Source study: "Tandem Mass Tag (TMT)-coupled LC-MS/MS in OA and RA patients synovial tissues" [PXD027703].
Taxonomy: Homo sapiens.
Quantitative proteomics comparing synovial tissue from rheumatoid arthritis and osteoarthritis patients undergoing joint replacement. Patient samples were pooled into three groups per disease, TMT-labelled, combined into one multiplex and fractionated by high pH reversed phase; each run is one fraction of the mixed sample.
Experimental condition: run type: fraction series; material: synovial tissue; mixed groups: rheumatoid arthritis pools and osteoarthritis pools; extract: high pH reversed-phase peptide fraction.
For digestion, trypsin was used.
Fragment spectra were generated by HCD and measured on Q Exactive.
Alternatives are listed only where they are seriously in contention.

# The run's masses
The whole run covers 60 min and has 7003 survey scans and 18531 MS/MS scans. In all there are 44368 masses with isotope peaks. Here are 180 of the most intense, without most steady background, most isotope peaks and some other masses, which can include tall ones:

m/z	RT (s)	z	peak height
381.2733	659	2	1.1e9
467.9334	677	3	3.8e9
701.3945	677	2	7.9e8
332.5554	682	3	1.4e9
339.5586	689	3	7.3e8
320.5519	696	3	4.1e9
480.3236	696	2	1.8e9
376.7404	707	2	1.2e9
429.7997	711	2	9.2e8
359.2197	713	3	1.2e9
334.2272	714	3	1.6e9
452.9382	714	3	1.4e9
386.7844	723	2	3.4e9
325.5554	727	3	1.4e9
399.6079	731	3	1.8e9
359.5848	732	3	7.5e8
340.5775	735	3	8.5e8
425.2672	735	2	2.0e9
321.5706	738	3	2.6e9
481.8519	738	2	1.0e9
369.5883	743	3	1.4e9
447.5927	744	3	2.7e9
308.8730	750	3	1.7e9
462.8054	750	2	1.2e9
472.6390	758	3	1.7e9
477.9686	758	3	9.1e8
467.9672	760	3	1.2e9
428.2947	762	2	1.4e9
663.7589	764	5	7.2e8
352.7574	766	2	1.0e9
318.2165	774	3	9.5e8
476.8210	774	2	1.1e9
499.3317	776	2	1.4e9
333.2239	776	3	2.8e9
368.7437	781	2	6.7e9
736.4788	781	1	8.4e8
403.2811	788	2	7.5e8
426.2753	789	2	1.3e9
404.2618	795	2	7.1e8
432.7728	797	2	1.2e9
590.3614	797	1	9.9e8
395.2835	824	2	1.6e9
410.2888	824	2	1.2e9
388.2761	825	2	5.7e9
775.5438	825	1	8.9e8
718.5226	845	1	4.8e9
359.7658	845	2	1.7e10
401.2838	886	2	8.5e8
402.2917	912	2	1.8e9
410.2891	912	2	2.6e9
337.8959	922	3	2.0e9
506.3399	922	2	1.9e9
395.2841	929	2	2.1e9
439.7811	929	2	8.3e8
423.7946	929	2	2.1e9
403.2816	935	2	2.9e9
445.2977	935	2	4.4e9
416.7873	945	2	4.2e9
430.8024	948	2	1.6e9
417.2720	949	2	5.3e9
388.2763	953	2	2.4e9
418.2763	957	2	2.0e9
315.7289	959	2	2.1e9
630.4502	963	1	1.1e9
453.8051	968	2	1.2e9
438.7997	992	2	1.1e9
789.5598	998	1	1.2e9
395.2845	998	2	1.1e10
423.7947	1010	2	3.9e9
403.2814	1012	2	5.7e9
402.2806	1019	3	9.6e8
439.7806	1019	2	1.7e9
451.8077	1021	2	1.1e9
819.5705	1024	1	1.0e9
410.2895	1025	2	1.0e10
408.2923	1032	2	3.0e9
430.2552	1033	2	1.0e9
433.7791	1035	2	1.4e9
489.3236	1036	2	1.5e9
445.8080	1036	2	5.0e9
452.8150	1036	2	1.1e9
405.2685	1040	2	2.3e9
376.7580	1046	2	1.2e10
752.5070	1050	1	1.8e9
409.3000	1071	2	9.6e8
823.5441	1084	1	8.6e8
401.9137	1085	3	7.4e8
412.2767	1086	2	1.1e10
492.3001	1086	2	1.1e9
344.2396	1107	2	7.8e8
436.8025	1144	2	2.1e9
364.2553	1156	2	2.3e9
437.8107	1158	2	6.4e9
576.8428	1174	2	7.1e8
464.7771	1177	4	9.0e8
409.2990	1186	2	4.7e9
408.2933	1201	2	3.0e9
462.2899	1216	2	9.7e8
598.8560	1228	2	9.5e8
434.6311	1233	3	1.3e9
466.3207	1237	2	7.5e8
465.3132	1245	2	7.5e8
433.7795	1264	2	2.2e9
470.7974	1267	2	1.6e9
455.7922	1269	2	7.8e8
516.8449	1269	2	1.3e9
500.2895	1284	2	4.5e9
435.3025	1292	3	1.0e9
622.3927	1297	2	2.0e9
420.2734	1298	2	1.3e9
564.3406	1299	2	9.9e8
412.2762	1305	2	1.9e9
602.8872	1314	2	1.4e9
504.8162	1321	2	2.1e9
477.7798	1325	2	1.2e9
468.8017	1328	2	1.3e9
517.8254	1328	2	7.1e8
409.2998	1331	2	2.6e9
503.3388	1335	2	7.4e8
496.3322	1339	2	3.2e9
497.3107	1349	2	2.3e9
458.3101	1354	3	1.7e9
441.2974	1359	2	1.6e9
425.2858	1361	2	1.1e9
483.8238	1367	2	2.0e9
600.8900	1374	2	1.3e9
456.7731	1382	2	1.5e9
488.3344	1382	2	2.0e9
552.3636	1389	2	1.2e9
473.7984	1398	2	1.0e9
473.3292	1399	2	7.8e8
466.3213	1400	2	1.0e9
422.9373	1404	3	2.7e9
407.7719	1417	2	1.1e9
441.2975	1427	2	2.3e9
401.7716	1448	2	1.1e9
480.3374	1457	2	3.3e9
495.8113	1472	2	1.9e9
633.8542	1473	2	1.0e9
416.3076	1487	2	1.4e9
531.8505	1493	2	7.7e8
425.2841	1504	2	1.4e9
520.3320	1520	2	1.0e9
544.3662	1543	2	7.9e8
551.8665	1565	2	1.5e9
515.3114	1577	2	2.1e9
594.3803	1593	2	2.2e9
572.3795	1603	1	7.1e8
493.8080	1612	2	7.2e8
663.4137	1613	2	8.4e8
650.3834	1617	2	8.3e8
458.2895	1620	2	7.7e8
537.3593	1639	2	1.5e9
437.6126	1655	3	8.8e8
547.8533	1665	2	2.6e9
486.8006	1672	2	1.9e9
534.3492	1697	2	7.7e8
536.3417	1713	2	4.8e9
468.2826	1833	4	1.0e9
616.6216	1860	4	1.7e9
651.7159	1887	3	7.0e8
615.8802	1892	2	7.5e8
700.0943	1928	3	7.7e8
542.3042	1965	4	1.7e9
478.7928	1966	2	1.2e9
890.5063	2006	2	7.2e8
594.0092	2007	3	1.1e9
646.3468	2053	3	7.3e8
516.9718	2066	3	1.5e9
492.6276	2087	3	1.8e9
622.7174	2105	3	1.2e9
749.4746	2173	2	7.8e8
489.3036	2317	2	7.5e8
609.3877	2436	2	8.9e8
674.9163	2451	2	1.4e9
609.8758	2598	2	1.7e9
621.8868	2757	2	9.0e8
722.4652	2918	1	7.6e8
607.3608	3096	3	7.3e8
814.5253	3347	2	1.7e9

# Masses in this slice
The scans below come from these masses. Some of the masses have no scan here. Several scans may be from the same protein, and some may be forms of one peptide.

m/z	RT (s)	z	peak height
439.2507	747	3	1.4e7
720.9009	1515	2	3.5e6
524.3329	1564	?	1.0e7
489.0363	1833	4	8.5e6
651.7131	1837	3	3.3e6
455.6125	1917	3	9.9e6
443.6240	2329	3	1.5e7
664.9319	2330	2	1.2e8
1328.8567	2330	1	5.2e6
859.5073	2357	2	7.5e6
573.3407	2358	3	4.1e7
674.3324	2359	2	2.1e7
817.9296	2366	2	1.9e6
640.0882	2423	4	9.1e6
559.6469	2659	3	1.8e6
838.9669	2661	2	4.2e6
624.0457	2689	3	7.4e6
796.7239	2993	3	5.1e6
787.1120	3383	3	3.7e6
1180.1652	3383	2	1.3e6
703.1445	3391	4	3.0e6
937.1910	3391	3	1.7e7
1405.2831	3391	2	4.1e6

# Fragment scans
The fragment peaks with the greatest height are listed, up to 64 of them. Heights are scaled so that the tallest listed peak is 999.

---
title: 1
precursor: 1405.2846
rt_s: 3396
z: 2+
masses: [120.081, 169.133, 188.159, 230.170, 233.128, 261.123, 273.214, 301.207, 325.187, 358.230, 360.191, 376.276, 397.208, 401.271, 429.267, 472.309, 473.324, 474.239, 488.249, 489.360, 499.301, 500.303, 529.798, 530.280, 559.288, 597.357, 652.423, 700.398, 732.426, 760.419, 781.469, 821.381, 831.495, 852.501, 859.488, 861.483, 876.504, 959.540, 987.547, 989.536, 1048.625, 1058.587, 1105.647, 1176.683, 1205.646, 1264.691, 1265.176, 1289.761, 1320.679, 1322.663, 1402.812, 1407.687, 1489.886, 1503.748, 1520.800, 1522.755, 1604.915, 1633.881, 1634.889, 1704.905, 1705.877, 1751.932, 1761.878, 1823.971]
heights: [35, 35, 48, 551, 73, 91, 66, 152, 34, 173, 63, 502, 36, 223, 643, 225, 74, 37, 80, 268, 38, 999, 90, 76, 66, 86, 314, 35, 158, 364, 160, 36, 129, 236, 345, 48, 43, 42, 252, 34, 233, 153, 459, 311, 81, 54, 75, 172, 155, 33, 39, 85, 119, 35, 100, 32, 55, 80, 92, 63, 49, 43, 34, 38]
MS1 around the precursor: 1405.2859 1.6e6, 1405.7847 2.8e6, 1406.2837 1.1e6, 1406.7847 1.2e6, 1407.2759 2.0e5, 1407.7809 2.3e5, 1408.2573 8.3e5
Potential peptides:
  (tmt)-AGAAPYVQAFDSLLAGPVAEYLK(tmt)	99%
Assigned peaks:
120.081 imm F
230.170 whole tag
233.128 internal PY-CO
261.123 internal PY
273.214 a1
301.207 b1
325.187 internal AGPV
358.230 b2
360.191 internal PYV
376.276 y1
397.208 internal PVAE
401.271 a3
429.267 b3
472.309 a4
488.249 internal PYVQ
489.360 y2
500.303 b4
559.288 internal PYVQA
597.357 b5
652.423 y3
732.426 a6
760.419 b6
781.469 y4
831.495 a7
852.501 y5
859.488 b7
987.547 b8
1048.625 y7
1058.587 b9
1105.647 y8
1176.683 y9
1205.646 b10
1289.761 y10
1320.679 b11
1489.886 y12
1520.800 b13
1604.915 y13
1633.881 b14
1634.889 b14 iso1
1704.905 b15

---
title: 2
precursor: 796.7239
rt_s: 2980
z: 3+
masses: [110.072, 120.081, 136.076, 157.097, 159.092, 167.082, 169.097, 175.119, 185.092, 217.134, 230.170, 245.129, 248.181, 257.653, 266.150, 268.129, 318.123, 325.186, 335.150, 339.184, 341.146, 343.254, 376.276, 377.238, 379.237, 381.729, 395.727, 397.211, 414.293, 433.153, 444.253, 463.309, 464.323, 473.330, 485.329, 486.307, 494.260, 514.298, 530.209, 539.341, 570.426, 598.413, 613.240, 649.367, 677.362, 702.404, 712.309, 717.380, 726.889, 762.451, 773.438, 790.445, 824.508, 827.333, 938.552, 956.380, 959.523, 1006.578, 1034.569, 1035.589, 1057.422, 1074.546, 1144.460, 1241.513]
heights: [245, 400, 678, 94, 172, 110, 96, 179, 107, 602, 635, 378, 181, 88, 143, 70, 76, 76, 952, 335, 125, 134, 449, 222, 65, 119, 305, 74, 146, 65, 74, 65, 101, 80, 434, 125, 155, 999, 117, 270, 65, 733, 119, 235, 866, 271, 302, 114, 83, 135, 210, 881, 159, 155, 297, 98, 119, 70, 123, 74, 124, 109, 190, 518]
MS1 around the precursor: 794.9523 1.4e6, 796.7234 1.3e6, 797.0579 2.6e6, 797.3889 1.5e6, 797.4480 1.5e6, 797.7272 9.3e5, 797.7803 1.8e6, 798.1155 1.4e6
Potential peptides:
  (tmt)-FHYLPFLPSTEDVYDC(cam)R	99%
Assigned peaks:
110.072 imm H
120.081 imm F
136.076 imm Y
157.097 internal PS-CO
167.082 internal PS-H2O
175.119 y1
185.092 internal PS
217.134 internal PF-CO
230.170 whole tag
245.129 internal PF
257.653 b2++
318.123 y2-NH3
335.150 y2
339.184 b3++
377.238 b1
395.727 b4++
433.153 y3-NH3
444.253 b5++
486.307 a2
514.298 b2
530.209 internal PSTED
613.240 y4
649.367 a3
677.362 b3
712.309 y5
762.451 a4
790.445 b4
827.333 y6
956.380 y7
1006.578 a6
1034.569 b6
1057.422 y8
1144.460 y9
1241.513 y10

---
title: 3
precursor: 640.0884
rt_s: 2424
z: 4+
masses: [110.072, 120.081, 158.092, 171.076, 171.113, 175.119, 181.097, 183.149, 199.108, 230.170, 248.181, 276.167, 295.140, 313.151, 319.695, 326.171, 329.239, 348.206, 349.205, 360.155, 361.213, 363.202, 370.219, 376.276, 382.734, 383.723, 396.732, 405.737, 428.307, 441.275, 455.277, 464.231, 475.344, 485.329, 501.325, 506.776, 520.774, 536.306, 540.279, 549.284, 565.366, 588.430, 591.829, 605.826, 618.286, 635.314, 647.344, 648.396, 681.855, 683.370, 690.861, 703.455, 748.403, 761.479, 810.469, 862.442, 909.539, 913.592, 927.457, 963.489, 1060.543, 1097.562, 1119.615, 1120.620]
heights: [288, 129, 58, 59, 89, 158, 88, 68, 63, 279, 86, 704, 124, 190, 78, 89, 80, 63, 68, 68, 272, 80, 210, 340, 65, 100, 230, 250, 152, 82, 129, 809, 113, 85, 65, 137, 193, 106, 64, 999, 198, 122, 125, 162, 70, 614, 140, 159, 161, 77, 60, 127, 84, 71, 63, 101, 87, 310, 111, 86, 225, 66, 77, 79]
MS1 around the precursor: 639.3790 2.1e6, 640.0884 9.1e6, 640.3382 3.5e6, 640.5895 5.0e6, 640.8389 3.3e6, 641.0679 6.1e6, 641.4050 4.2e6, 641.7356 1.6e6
Potential peptides:
  (tmt)-VVHC(cam)SDLGLTSVPTNIPFDTR	99%
Assigned peaks:
110.072 imm H
120.081 imm F
158.092 y1-NH3
171.113 internal LG
175.119 y1
181.097 internal PT-H2O
199.108 internal PT
230.170 whole tag
276.167 y2
295.140 internal PTN-H2O
313.151 internal PTN
329.239 b1
360.155 internal PFD
363.202 b4++
428.307 b2
464.231 b6++
520.774 b7++
540.279 b8-H2O++
549.284 b8++
565.366 b3
605.826 b9++
618.286 y5-NH3
635.314 y5
647.344 b10-H2O++
690.861 b11-H2O++
748.403 y6
862.442 y7
927.457 b6
963.489 y8
1060.543 y9
1097.562 b8

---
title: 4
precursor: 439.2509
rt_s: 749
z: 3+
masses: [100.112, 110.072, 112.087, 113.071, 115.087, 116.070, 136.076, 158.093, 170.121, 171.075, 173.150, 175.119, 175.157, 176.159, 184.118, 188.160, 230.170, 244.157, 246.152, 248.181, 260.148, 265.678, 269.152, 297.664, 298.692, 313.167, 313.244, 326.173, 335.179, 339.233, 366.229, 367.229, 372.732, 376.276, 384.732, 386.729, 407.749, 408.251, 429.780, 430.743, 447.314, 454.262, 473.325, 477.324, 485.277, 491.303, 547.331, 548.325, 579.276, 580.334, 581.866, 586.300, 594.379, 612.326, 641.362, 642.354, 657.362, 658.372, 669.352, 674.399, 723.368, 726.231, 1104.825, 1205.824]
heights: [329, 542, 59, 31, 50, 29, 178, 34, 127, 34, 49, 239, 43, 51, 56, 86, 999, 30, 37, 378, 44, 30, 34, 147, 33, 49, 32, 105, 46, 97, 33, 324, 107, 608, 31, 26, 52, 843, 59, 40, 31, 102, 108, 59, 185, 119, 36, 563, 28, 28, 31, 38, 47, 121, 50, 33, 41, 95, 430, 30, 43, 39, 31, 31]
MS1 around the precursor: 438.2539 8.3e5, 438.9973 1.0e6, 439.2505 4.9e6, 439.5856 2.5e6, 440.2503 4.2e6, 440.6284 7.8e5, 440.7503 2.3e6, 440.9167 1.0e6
Potential peptides:
  (tmt)-HSTGGVGDK(tmt)	99%
Assigned peaks:
110.072 imm H
184.118 b1++
230.170 whole tag
246.152 y2++
269.152 b3-H2O++
297.664 b4-H2O++
326.173 b5-H2O++
335.179 b5++
339.233 a1
367.229 b1
376.276 y1
454.262 b2
491.303 y2
548.325 y3
612.326 b4
658.372 prec++
669.352 b5

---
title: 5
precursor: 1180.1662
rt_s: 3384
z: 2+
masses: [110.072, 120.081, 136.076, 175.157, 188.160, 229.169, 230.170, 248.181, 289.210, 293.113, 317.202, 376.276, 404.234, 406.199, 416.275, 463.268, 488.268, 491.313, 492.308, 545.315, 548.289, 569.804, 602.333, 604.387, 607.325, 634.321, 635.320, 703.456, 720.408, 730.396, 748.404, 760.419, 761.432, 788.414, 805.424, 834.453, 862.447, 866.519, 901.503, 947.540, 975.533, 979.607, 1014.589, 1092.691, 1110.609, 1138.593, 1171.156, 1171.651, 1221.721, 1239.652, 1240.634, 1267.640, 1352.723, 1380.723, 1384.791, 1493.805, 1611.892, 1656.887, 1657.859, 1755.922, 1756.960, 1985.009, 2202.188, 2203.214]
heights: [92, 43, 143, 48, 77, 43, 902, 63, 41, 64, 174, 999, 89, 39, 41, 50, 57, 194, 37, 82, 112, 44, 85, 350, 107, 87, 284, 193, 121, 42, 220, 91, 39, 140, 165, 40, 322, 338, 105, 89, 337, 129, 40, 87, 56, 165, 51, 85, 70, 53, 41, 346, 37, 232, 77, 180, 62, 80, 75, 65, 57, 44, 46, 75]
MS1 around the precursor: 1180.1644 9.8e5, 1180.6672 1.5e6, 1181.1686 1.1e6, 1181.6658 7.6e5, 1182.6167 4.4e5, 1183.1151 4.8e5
Potential peptides:
  (tmt)-SSSGSLGGLYELIYVLDK(tmt)	99%
Assigned peaks:
136.076 imm Y
230.170 whole tag
289.210 a1
293.113 internal YE
317.202 b1
376.276 y1
404.234 b2
406.199 internal LYE
463.268 a3
548.289 b4
604.387 y3
607.325 a5
635.320 b5
703.456 y4
720.408 a6
730.396 b6-H2O
748.404 b6
805.424 b7
834.453 a8
862.447 b8
866.519 y5
947.540 a9
975.533 b9
979.607 y6
1092.691 y7
1138.593 b10
1171.156 prec-H2O++
1171.651 prec-NH3++
1221.721 y8
1267.640 b11
1352.723 a12
1380.723 b12
1384.791 y9
1493.805 b13
1755.922 b15

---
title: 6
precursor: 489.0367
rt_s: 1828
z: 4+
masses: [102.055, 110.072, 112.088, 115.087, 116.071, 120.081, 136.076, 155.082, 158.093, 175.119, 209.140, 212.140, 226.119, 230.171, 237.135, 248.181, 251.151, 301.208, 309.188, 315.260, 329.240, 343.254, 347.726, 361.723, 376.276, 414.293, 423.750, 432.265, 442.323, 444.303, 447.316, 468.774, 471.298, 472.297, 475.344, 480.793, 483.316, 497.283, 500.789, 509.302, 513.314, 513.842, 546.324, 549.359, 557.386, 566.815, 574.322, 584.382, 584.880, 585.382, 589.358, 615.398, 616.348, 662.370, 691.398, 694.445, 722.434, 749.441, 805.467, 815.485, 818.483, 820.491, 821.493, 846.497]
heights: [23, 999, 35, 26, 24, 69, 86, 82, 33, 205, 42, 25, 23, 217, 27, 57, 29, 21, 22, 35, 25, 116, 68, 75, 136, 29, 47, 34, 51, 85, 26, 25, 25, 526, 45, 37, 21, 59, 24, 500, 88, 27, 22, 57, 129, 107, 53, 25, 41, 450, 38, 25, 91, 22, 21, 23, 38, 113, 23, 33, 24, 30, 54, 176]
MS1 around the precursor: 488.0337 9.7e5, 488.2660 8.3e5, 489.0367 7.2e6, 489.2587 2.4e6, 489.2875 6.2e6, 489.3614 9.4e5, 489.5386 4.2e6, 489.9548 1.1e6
Potential peptides:
  (tmt)-LELHVDGPPPRPQLR	99%
Assigned peaks:
102.055 imm E
110.072 imm H
112.088 imm R-NH3
155.082 internal GP
158.093 y1-NH3
175.119 y1
209.140 internal HV-CO
226.119 internal PQ
230.171 whole tag
237.135 internal HV
251.151 internal LH
315.260 a1
343.254 b1
361.723 b4++
423.750 y7-NH3++
432.265 y7++
444.303 a2
468.774 b6++
472.297 b2
480.793 y8++
497.283 b7++
500.789 y9-NH3++
509.302 y9++
513.314 y4
557.386 a3
566.815 y10++
585.382 b3
616.348 y11++
694.445 a4
722.434 b4
749.441 y6-NH3
846.497 y7-NH3

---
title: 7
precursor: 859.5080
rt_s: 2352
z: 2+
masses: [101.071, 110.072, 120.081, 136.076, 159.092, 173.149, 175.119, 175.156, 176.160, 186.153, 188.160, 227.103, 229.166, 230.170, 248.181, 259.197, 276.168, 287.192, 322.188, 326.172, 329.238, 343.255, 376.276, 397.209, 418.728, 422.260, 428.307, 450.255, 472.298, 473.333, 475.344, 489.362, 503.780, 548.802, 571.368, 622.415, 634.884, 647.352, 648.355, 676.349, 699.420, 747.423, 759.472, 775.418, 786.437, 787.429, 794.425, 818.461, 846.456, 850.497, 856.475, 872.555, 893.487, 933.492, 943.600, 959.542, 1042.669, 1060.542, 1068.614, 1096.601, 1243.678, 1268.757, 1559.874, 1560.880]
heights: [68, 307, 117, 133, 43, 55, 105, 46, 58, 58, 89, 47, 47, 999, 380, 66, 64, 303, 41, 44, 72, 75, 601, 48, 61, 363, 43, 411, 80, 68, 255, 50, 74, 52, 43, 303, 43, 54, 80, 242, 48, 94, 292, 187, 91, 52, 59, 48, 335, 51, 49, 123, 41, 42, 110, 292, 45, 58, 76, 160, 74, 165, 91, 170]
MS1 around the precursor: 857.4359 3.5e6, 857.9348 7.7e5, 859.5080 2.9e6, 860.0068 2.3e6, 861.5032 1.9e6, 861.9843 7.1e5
Potential peptides:
  (tmt)-GYPEVALHFVK(tmt)	99%
Assigned peaks:
110.072 imm H
120.081 imm F
136.076 imm Y
227.103 internal PE
230.170 whole tag
259.197 a1
287.192 b1
322.188 internal ALH
326.172 internal PEV
376.276 y1
397.209 internal PEVA
422.260 a2
450.255 b2
472.298 y6++
475.344 y2
548.802 b8++
622.415 y3
634.884 y9++
647.352 internal PEVALH
648.355 a4
676.349 b4
747.423 a5
759.472 y4
775.418 b5
818.461 a6
846.456 b6
850.497 prec-H2O++
872.555 y5
943.600 y6
959.542 b7
1042.669 y7
1096.601 b8
1243.678 b9
1268.757 y9

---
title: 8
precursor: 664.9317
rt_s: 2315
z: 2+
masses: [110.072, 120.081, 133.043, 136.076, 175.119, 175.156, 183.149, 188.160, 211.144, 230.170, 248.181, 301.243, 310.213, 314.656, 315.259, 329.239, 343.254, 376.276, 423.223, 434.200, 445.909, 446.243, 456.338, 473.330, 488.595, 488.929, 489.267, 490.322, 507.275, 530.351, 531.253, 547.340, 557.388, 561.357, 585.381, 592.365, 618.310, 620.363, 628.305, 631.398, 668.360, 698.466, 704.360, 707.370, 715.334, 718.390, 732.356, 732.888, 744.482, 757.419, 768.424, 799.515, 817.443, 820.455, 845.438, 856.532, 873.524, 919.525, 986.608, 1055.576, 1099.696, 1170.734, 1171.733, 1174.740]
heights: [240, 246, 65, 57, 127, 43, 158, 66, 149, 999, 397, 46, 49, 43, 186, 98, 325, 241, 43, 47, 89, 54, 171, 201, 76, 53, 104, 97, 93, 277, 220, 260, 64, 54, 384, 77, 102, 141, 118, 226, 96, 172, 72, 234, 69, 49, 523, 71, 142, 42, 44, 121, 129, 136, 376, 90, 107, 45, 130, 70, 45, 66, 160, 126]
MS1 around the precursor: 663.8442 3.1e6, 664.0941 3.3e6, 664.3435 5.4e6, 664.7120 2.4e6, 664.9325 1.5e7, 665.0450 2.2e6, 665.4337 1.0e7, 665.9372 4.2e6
Potential peptides:
  (tmt)-LLELTGPK(tmt)	99%
Assigned peaks:
230.170 whole tag
315.259 a1
343.254 b1
376.276 y1
456.338 b2
473.330 y2
530.351 y3
557.388 a3
585.381 b3
631.398 y4
698.466 b4
744.482 y5
799.515 b5
856.532 b6
873.524 y6
986.608 y7

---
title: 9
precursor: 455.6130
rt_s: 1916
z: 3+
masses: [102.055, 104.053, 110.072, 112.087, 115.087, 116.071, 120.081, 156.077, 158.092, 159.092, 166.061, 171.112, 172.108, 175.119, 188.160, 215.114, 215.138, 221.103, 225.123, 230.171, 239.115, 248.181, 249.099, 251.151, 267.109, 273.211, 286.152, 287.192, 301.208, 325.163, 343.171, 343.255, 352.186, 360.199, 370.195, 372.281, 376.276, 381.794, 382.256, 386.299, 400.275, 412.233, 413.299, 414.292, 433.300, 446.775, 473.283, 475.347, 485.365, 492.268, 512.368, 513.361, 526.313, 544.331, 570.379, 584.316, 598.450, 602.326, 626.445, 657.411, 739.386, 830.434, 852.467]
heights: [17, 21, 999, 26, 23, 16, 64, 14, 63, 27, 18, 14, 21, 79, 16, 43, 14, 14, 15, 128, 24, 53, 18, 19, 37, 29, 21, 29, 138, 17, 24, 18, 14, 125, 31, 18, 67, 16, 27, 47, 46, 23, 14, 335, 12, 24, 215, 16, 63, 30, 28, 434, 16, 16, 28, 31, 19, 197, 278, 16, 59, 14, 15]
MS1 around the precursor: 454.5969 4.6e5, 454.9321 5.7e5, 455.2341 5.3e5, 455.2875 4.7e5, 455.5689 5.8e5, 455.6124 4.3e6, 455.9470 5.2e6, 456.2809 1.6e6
Potential peptides:
  (tmt)-ALVLHELGAGR	99%
Assigned peaks:
102.055 imm E
110.072 imm H
112.087 imm R-NH3
158.092 y1-NH3
171.112 internal LG
175.119 y1
215.114 y2-NH3
230.171 whole tag
239.115 internal HE-CO
249.099 internal HE-H2O
251.151 internal LH
267.109 internal HE
273.211 a1
286.152 y3-NH3
301.208 b1
343.171 y4-NH3
360.199 y4
370.195 y7++
382.256 b5++
386.299 a2
414.292 b2
446.775 b6++
473.283 y5
485.365 a3
513.361 b3
584.316 y6-H2O
598.450 a4
602.326 y6
626.445 b4
739.386 y7
852.467 y8

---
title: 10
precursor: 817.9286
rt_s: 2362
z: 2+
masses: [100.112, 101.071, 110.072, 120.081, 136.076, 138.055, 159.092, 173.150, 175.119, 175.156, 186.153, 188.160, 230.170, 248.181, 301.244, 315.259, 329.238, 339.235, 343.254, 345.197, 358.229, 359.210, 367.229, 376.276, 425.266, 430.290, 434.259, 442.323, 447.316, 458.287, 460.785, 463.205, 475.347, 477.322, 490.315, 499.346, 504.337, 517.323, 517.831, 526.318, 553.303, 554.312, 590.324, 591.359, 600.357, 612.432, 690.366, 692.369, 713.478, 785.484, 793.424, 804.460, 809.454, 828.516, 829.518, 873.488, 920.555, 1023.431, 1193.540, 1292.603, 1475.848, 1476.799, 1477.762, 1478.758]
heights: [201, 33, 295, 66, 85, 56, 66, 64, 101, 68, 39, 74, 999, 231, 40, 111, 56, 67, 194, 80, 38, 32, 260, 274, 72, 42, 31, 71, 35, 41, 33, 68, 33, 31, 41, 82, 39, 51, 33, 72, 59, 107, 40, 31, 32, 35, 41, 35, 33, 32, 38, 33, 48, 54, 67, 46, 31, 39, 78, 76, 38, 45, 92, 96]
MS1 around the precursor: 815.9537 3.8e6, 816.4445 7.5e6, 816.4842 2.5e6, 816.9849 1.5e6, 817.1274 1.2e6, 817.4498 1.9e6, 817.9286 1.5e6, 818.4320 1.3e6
Potential peptides:
  (tmt)-LVGITSWGEGC(cam)AR	99%
Assigned peaks:
159.092 imm W
175.119 y1
230.170 whole tag
315.259 a1
343.254 b1
442.323 b2
463.205 y4
499.346 b3
612.432 b4
713.478 b5
1023.431 y9
1193.540 y11
1292.603 y12

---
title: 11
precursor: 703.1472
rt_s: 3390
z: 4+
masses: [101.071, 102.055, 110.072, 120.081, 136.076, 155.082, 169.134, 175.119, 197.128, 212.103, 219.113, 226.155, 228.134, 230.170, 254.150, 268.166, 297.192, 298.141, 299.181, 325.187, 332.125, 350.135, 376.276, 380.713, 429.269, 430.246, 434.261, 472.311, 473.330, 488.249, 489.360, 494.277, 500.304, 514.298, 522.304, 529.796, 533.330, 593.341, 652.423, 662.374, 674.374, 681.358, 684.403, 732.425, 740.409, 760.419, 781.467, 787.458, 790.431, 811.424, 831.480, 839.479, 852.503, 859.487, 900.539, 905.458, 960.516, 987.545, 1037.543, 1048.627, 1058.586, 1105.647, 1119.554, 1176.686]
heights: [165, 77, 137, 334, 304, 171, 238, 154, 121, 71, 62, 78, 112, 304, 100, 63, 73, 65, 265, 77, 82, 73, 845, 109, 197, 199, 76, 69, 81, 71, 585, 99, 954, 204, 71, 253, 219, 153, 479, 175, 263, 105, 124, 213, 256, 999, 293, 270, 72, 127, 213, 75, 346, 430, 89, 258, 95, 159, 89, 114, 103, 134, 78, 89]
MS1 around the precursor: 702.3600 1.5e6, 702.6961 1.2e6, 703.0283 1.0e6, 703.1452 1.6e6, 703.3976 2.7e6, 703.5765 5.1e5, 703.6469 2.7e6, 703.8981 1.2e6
The same neutral mass as scan 1, in a different charge state and at about the same time. Shared peaks include scan 1's y1, y2, y3, y4, y5, y7, y8 and y9.
Potential peptides:
  (tmt)-AGAAPYVQAFDSLLAGPVAEYLK(tmt)	99%
Assigned peaks:
101.071 imm Q
102.055 imm E
120.081 imm F
136.076 imm Y
155.082 internal GP
169.134 internal PV-CO
197.128 internal PV
219.113 internal AF
228.134 internal VQ
230.170 whole tag
254.150 internal GPV
268.166 internal PVA
325.187 internal AGPV
332.125 internal FDS-H2O
350.135 internal FDS
376.276 y1
429.269 b3
472.311 a4
488.249 internal PYVQ
489.360 y2
500.304 b4
652.423 y3
732.425 a6
760.419 b6
781.467 y4
852.503 y5
859.487 b7
987.545 b8
1048.627 y7
1058.586 b9
1105.647 y8
1176.686 y9

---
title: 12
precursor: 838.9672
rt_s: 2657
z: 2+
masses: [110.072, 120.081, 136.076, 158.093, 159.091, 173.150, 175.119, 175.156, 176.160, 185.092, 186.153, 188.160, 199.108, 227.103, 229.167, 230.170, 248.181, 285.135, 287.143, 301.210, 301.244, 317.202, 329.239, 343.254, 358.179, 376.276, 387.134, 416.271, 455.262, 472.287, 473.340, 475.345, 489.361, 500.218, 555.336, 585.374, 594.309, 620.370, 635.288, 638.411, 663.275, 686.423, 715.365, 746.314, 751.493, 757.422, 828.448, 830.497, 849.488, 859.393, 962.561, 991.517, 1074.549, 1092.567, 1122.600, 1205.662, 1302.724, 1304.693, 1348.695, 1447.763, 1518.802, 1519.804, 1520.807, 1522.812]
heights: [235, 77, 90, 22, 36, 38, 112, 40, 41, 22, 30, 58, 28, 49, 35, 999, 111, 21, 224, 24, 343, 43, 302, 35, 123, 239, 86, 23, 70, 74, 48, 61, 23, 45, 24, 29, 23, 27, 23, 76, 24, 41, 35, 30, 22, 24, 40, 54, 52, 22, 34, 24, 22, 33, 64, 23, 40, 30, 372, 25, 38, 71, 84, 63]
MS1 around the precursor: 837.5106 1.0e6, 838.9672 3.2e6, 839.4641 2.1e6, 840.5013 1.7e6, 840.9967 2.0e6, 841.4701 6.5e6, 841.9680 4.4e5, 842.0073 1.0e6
Potential peptides:
  (tmt)-VPEC(cam)LYTLPSLR	99%
Assigned peaks:
136.076 imm Y
158.093 y1-NH3
175.119 y1
230.170 whole tag
301.244 a1
329.239 b1
387.134 internal PEC(cam)
455.262 y4-NH3
472.287 y4
500.218 internal PEC(cam)L
555.336 b3
585.374 y5
686.423 y6
715.365 b4
828.448 b5
849.488 y7
962.561 y8
991.517 b6
1074.549 b7-H2O
1092.567 b7
1122.600 y9
1205.662 b8
1348.695 y11

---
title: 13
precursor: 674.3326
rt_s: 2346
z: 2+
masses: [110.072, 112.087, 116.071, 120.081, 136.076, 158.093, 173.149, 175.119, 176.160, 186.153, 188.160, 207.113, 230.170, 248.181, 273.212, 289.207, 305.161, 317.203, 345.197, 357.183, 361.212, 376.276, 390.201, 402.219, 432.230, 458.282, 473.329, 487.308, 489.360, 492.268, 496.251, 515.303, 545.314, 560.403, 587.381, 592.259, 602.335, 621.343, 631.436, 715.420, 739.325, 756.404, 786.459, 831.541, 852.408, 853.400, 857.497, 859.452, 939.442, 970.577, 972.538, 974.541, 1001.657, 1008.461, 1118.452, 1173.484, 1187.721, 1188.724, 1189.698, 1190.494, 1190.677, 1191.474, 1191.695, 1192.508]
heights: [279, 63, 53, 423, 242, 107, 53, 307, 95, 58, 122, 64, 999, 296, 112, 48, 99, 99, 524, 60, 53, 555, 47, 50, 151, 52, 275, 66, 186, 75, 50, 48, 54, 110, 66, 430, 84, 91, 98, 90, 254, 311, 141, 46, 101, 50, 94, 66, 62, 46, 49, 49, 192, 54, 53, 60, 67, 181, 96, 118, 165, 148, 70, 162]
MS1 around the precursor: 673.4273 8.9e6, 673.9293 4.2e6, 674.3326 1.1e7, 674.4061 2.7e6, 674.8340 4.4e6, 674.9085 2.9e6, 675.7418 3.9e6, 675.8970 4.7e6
Potential peptides:
  (tmt)-SC(cam)DFLSSFR	99%
Assigned peaks:
112.087 imm R-NH3
120.081 imm F
158.093 y1-NH3
175.119 y1
230.170 whole tag
289.207 a1
305.161 y2-NH3
317.203 b1
496.251 y4
592.259 b3
739.325 b4
756.404 y6
852.408 b5
939.442 b6
1008.461 b7-H2O

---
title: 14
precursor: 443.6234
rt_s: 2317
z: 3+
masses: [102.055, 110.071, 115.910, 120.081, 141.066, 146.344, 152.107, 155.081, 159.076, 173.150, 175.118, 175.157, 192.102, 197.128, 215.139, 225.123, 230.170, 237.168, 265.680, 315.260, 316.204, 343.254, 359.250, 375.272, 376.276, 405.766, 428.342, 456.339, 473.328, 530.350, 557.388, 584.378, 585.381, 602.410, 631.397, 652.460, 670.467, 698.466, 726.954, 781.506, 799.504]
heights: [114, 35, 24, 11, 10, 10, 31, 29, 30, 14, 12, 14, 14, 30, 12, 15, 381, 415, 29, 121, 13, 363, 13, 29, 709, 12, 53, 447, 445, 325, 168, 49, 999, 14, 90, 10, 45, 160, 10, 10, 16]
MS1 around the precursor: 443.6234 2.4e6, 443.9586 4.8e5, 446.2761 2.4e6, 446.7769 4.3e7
The same neutral mass as scan 8, at another charge and at about the same time. Shared peaks include that scan's b1, b2, b3, b4, y1, y2, y3 and y4.
Potential peptides:
  (tmt)-LLELTGPK(tmt)	99%
Assigned peaks:
102.055 imm E
141.066 internal TG-H2O
155.081 internal GP
159.076 internal TG
197.128 internal LT-H2O
215.139 internal LT
230.170 whole tag
237.168 y2++
265.680 y3++
315.260 a1
316.204 y4++
343.254 b1
359.250 y1-NH3
376.276 y1
428.342 a2
456.339 b2
473.328 y2
530.350 y3
557.388 a3
585.381 b3
631.397 y4
670.467 a4
698.466 b4
781.506 b5-H2O

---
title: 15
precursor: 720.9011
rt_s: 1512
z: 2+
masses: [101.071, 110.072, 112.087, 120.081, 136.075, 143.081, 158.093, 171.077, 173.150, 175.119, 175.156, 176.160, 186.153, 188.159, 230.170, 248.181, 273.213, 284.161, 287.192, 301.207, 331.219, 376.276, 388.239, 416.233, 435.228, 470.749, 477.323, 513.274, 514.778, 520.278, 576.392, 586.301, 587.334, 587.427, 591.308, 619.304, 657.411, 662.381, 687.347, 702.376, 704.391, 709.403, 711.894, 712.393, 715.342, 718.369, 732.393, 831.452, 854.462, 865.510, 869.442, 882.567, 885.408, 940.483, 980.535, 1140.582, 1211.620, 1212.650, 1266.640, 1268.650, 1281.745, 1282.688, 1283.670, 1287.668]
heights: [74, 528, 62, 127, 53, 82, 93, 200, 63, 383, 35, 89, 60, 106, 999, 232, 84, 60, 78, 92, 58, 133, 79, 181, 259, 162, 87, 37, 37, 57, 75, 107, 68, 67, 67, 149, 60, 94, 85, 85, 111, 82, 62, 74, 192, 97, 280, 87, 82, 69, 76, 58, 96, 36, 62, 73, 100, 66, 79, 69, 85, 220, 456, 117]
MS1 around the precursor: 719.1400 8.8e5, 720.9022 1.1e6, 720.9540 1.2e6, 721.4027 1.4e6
Potential peptides:
  (tmt)-AC(cam)SAIHAVNLR	99%
Assigned peaks:
110.072 imm H
112.087 imm R-NH3
158.093 y1-NH3
175.119 y1
230.170 whole tag
273.213 a1
301.207 b1
435.228 b6++
470.749 b7++
520.278 b8++
591.308 a4
619.304 b4
704.391 a5
709.403 y6
711.894 prec-H2O++
712.393 prec-NH3++
732.393 b5
869.442 b6
940.483 b7
1140.582 y10

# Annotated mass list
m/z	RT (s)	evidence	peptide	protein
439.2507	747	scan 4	(tmt)-HSTGGVGDK(tmt)	TYMP
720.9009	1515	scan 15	(tmt)-AC(cam)SAIHAVNLR	FLII
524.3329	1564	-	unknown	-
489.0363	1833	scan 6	(tmt)-LELHVDGPPPRPQLR	A1BG
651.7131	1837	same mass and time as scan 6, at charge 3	(tmt)-LELHVDGPPPRPQLR	A1BG
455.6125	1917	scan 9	(tmt)-ALVLHELGAGR	TYMP
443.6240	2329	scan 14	(tmt)-LLELTGPK(tmt)	A1BG
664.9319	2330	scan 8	(tmt)-LLELTGPK(tmt)	A1BG
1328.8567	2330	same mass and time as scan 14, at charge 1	(tmt)-LLELTGPK(tmt)	A1BG
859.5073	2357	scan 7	(tmt)-GYPEVALHFVK(tmt)	COPA
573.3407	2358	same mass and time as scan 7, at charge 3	(tmt)-GYPEVALHFVK(tmt)	COPA
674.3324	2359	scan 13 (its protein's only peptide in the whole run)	(tmt)-SC(cam)DFLSSFR	SERPINB6 (rests on one peptide)
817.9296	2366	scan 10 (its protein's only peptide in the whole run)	(tmt)-LVGITSWGEGC(cam)AR	KLKB1 (rests on one peptide)
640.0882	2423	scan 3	(tmt)-VVHC(cam)SDLGLTSVPTNIPFDTR	ASPN
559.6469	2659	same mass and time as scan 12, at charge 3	(tmt)-VPEC(cam)LYTLPSLR	FLII
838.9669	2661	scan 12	(tmt)-VPEC(cam)LYTLPSLR	FLII
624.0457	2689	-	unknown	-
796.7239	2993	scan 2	(tmt)-FHYLPFLPSTEDVYDC(cam)R	HLA-DRA
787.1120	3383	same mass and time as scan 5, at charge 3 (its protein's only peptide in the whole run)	(tmt)-SSSGSLGGLYELIYVLDK(tmt)	C9 (rests on one peptide)
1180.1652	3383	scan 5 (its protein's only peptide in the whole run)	(tmt)-SSSGSLGGLYELIYVLDK(tmt)	C9 (rests on one peptide)
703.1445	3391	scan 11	(tmt)-AGAAPYVQAFDSLLAGPVAEYLK(tmt)	CAP1
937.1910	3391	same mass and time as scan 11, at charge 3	(tmt)-AGAAPYVQAFDSLLAGPVAEYLK(tmt)	CAP1
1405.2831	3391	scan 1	(tmt)-AGAAPYVQAFDSLLAGPVAEYLK(tmt)	CAP1

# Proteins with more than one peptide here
- Scans 4 and 9: 2 peptides of Thymidine phosphorylase (TYMP, P19971). These scans cover residues 116-124 and 398-408 of its 482 residues.
- Scans 6, 8 and 14: 2 peptides of Alpha-1B-glycoprotein (A1BG, P04217). These scans cover residues 107-114 and 392-406 of its 495 residues.
- Scans 12 and 15: 2 peptides of Protein flightless-1 homolog (FLII, Q13045). These scans cover residues 238-249 and 559-569 of its 1269 residues.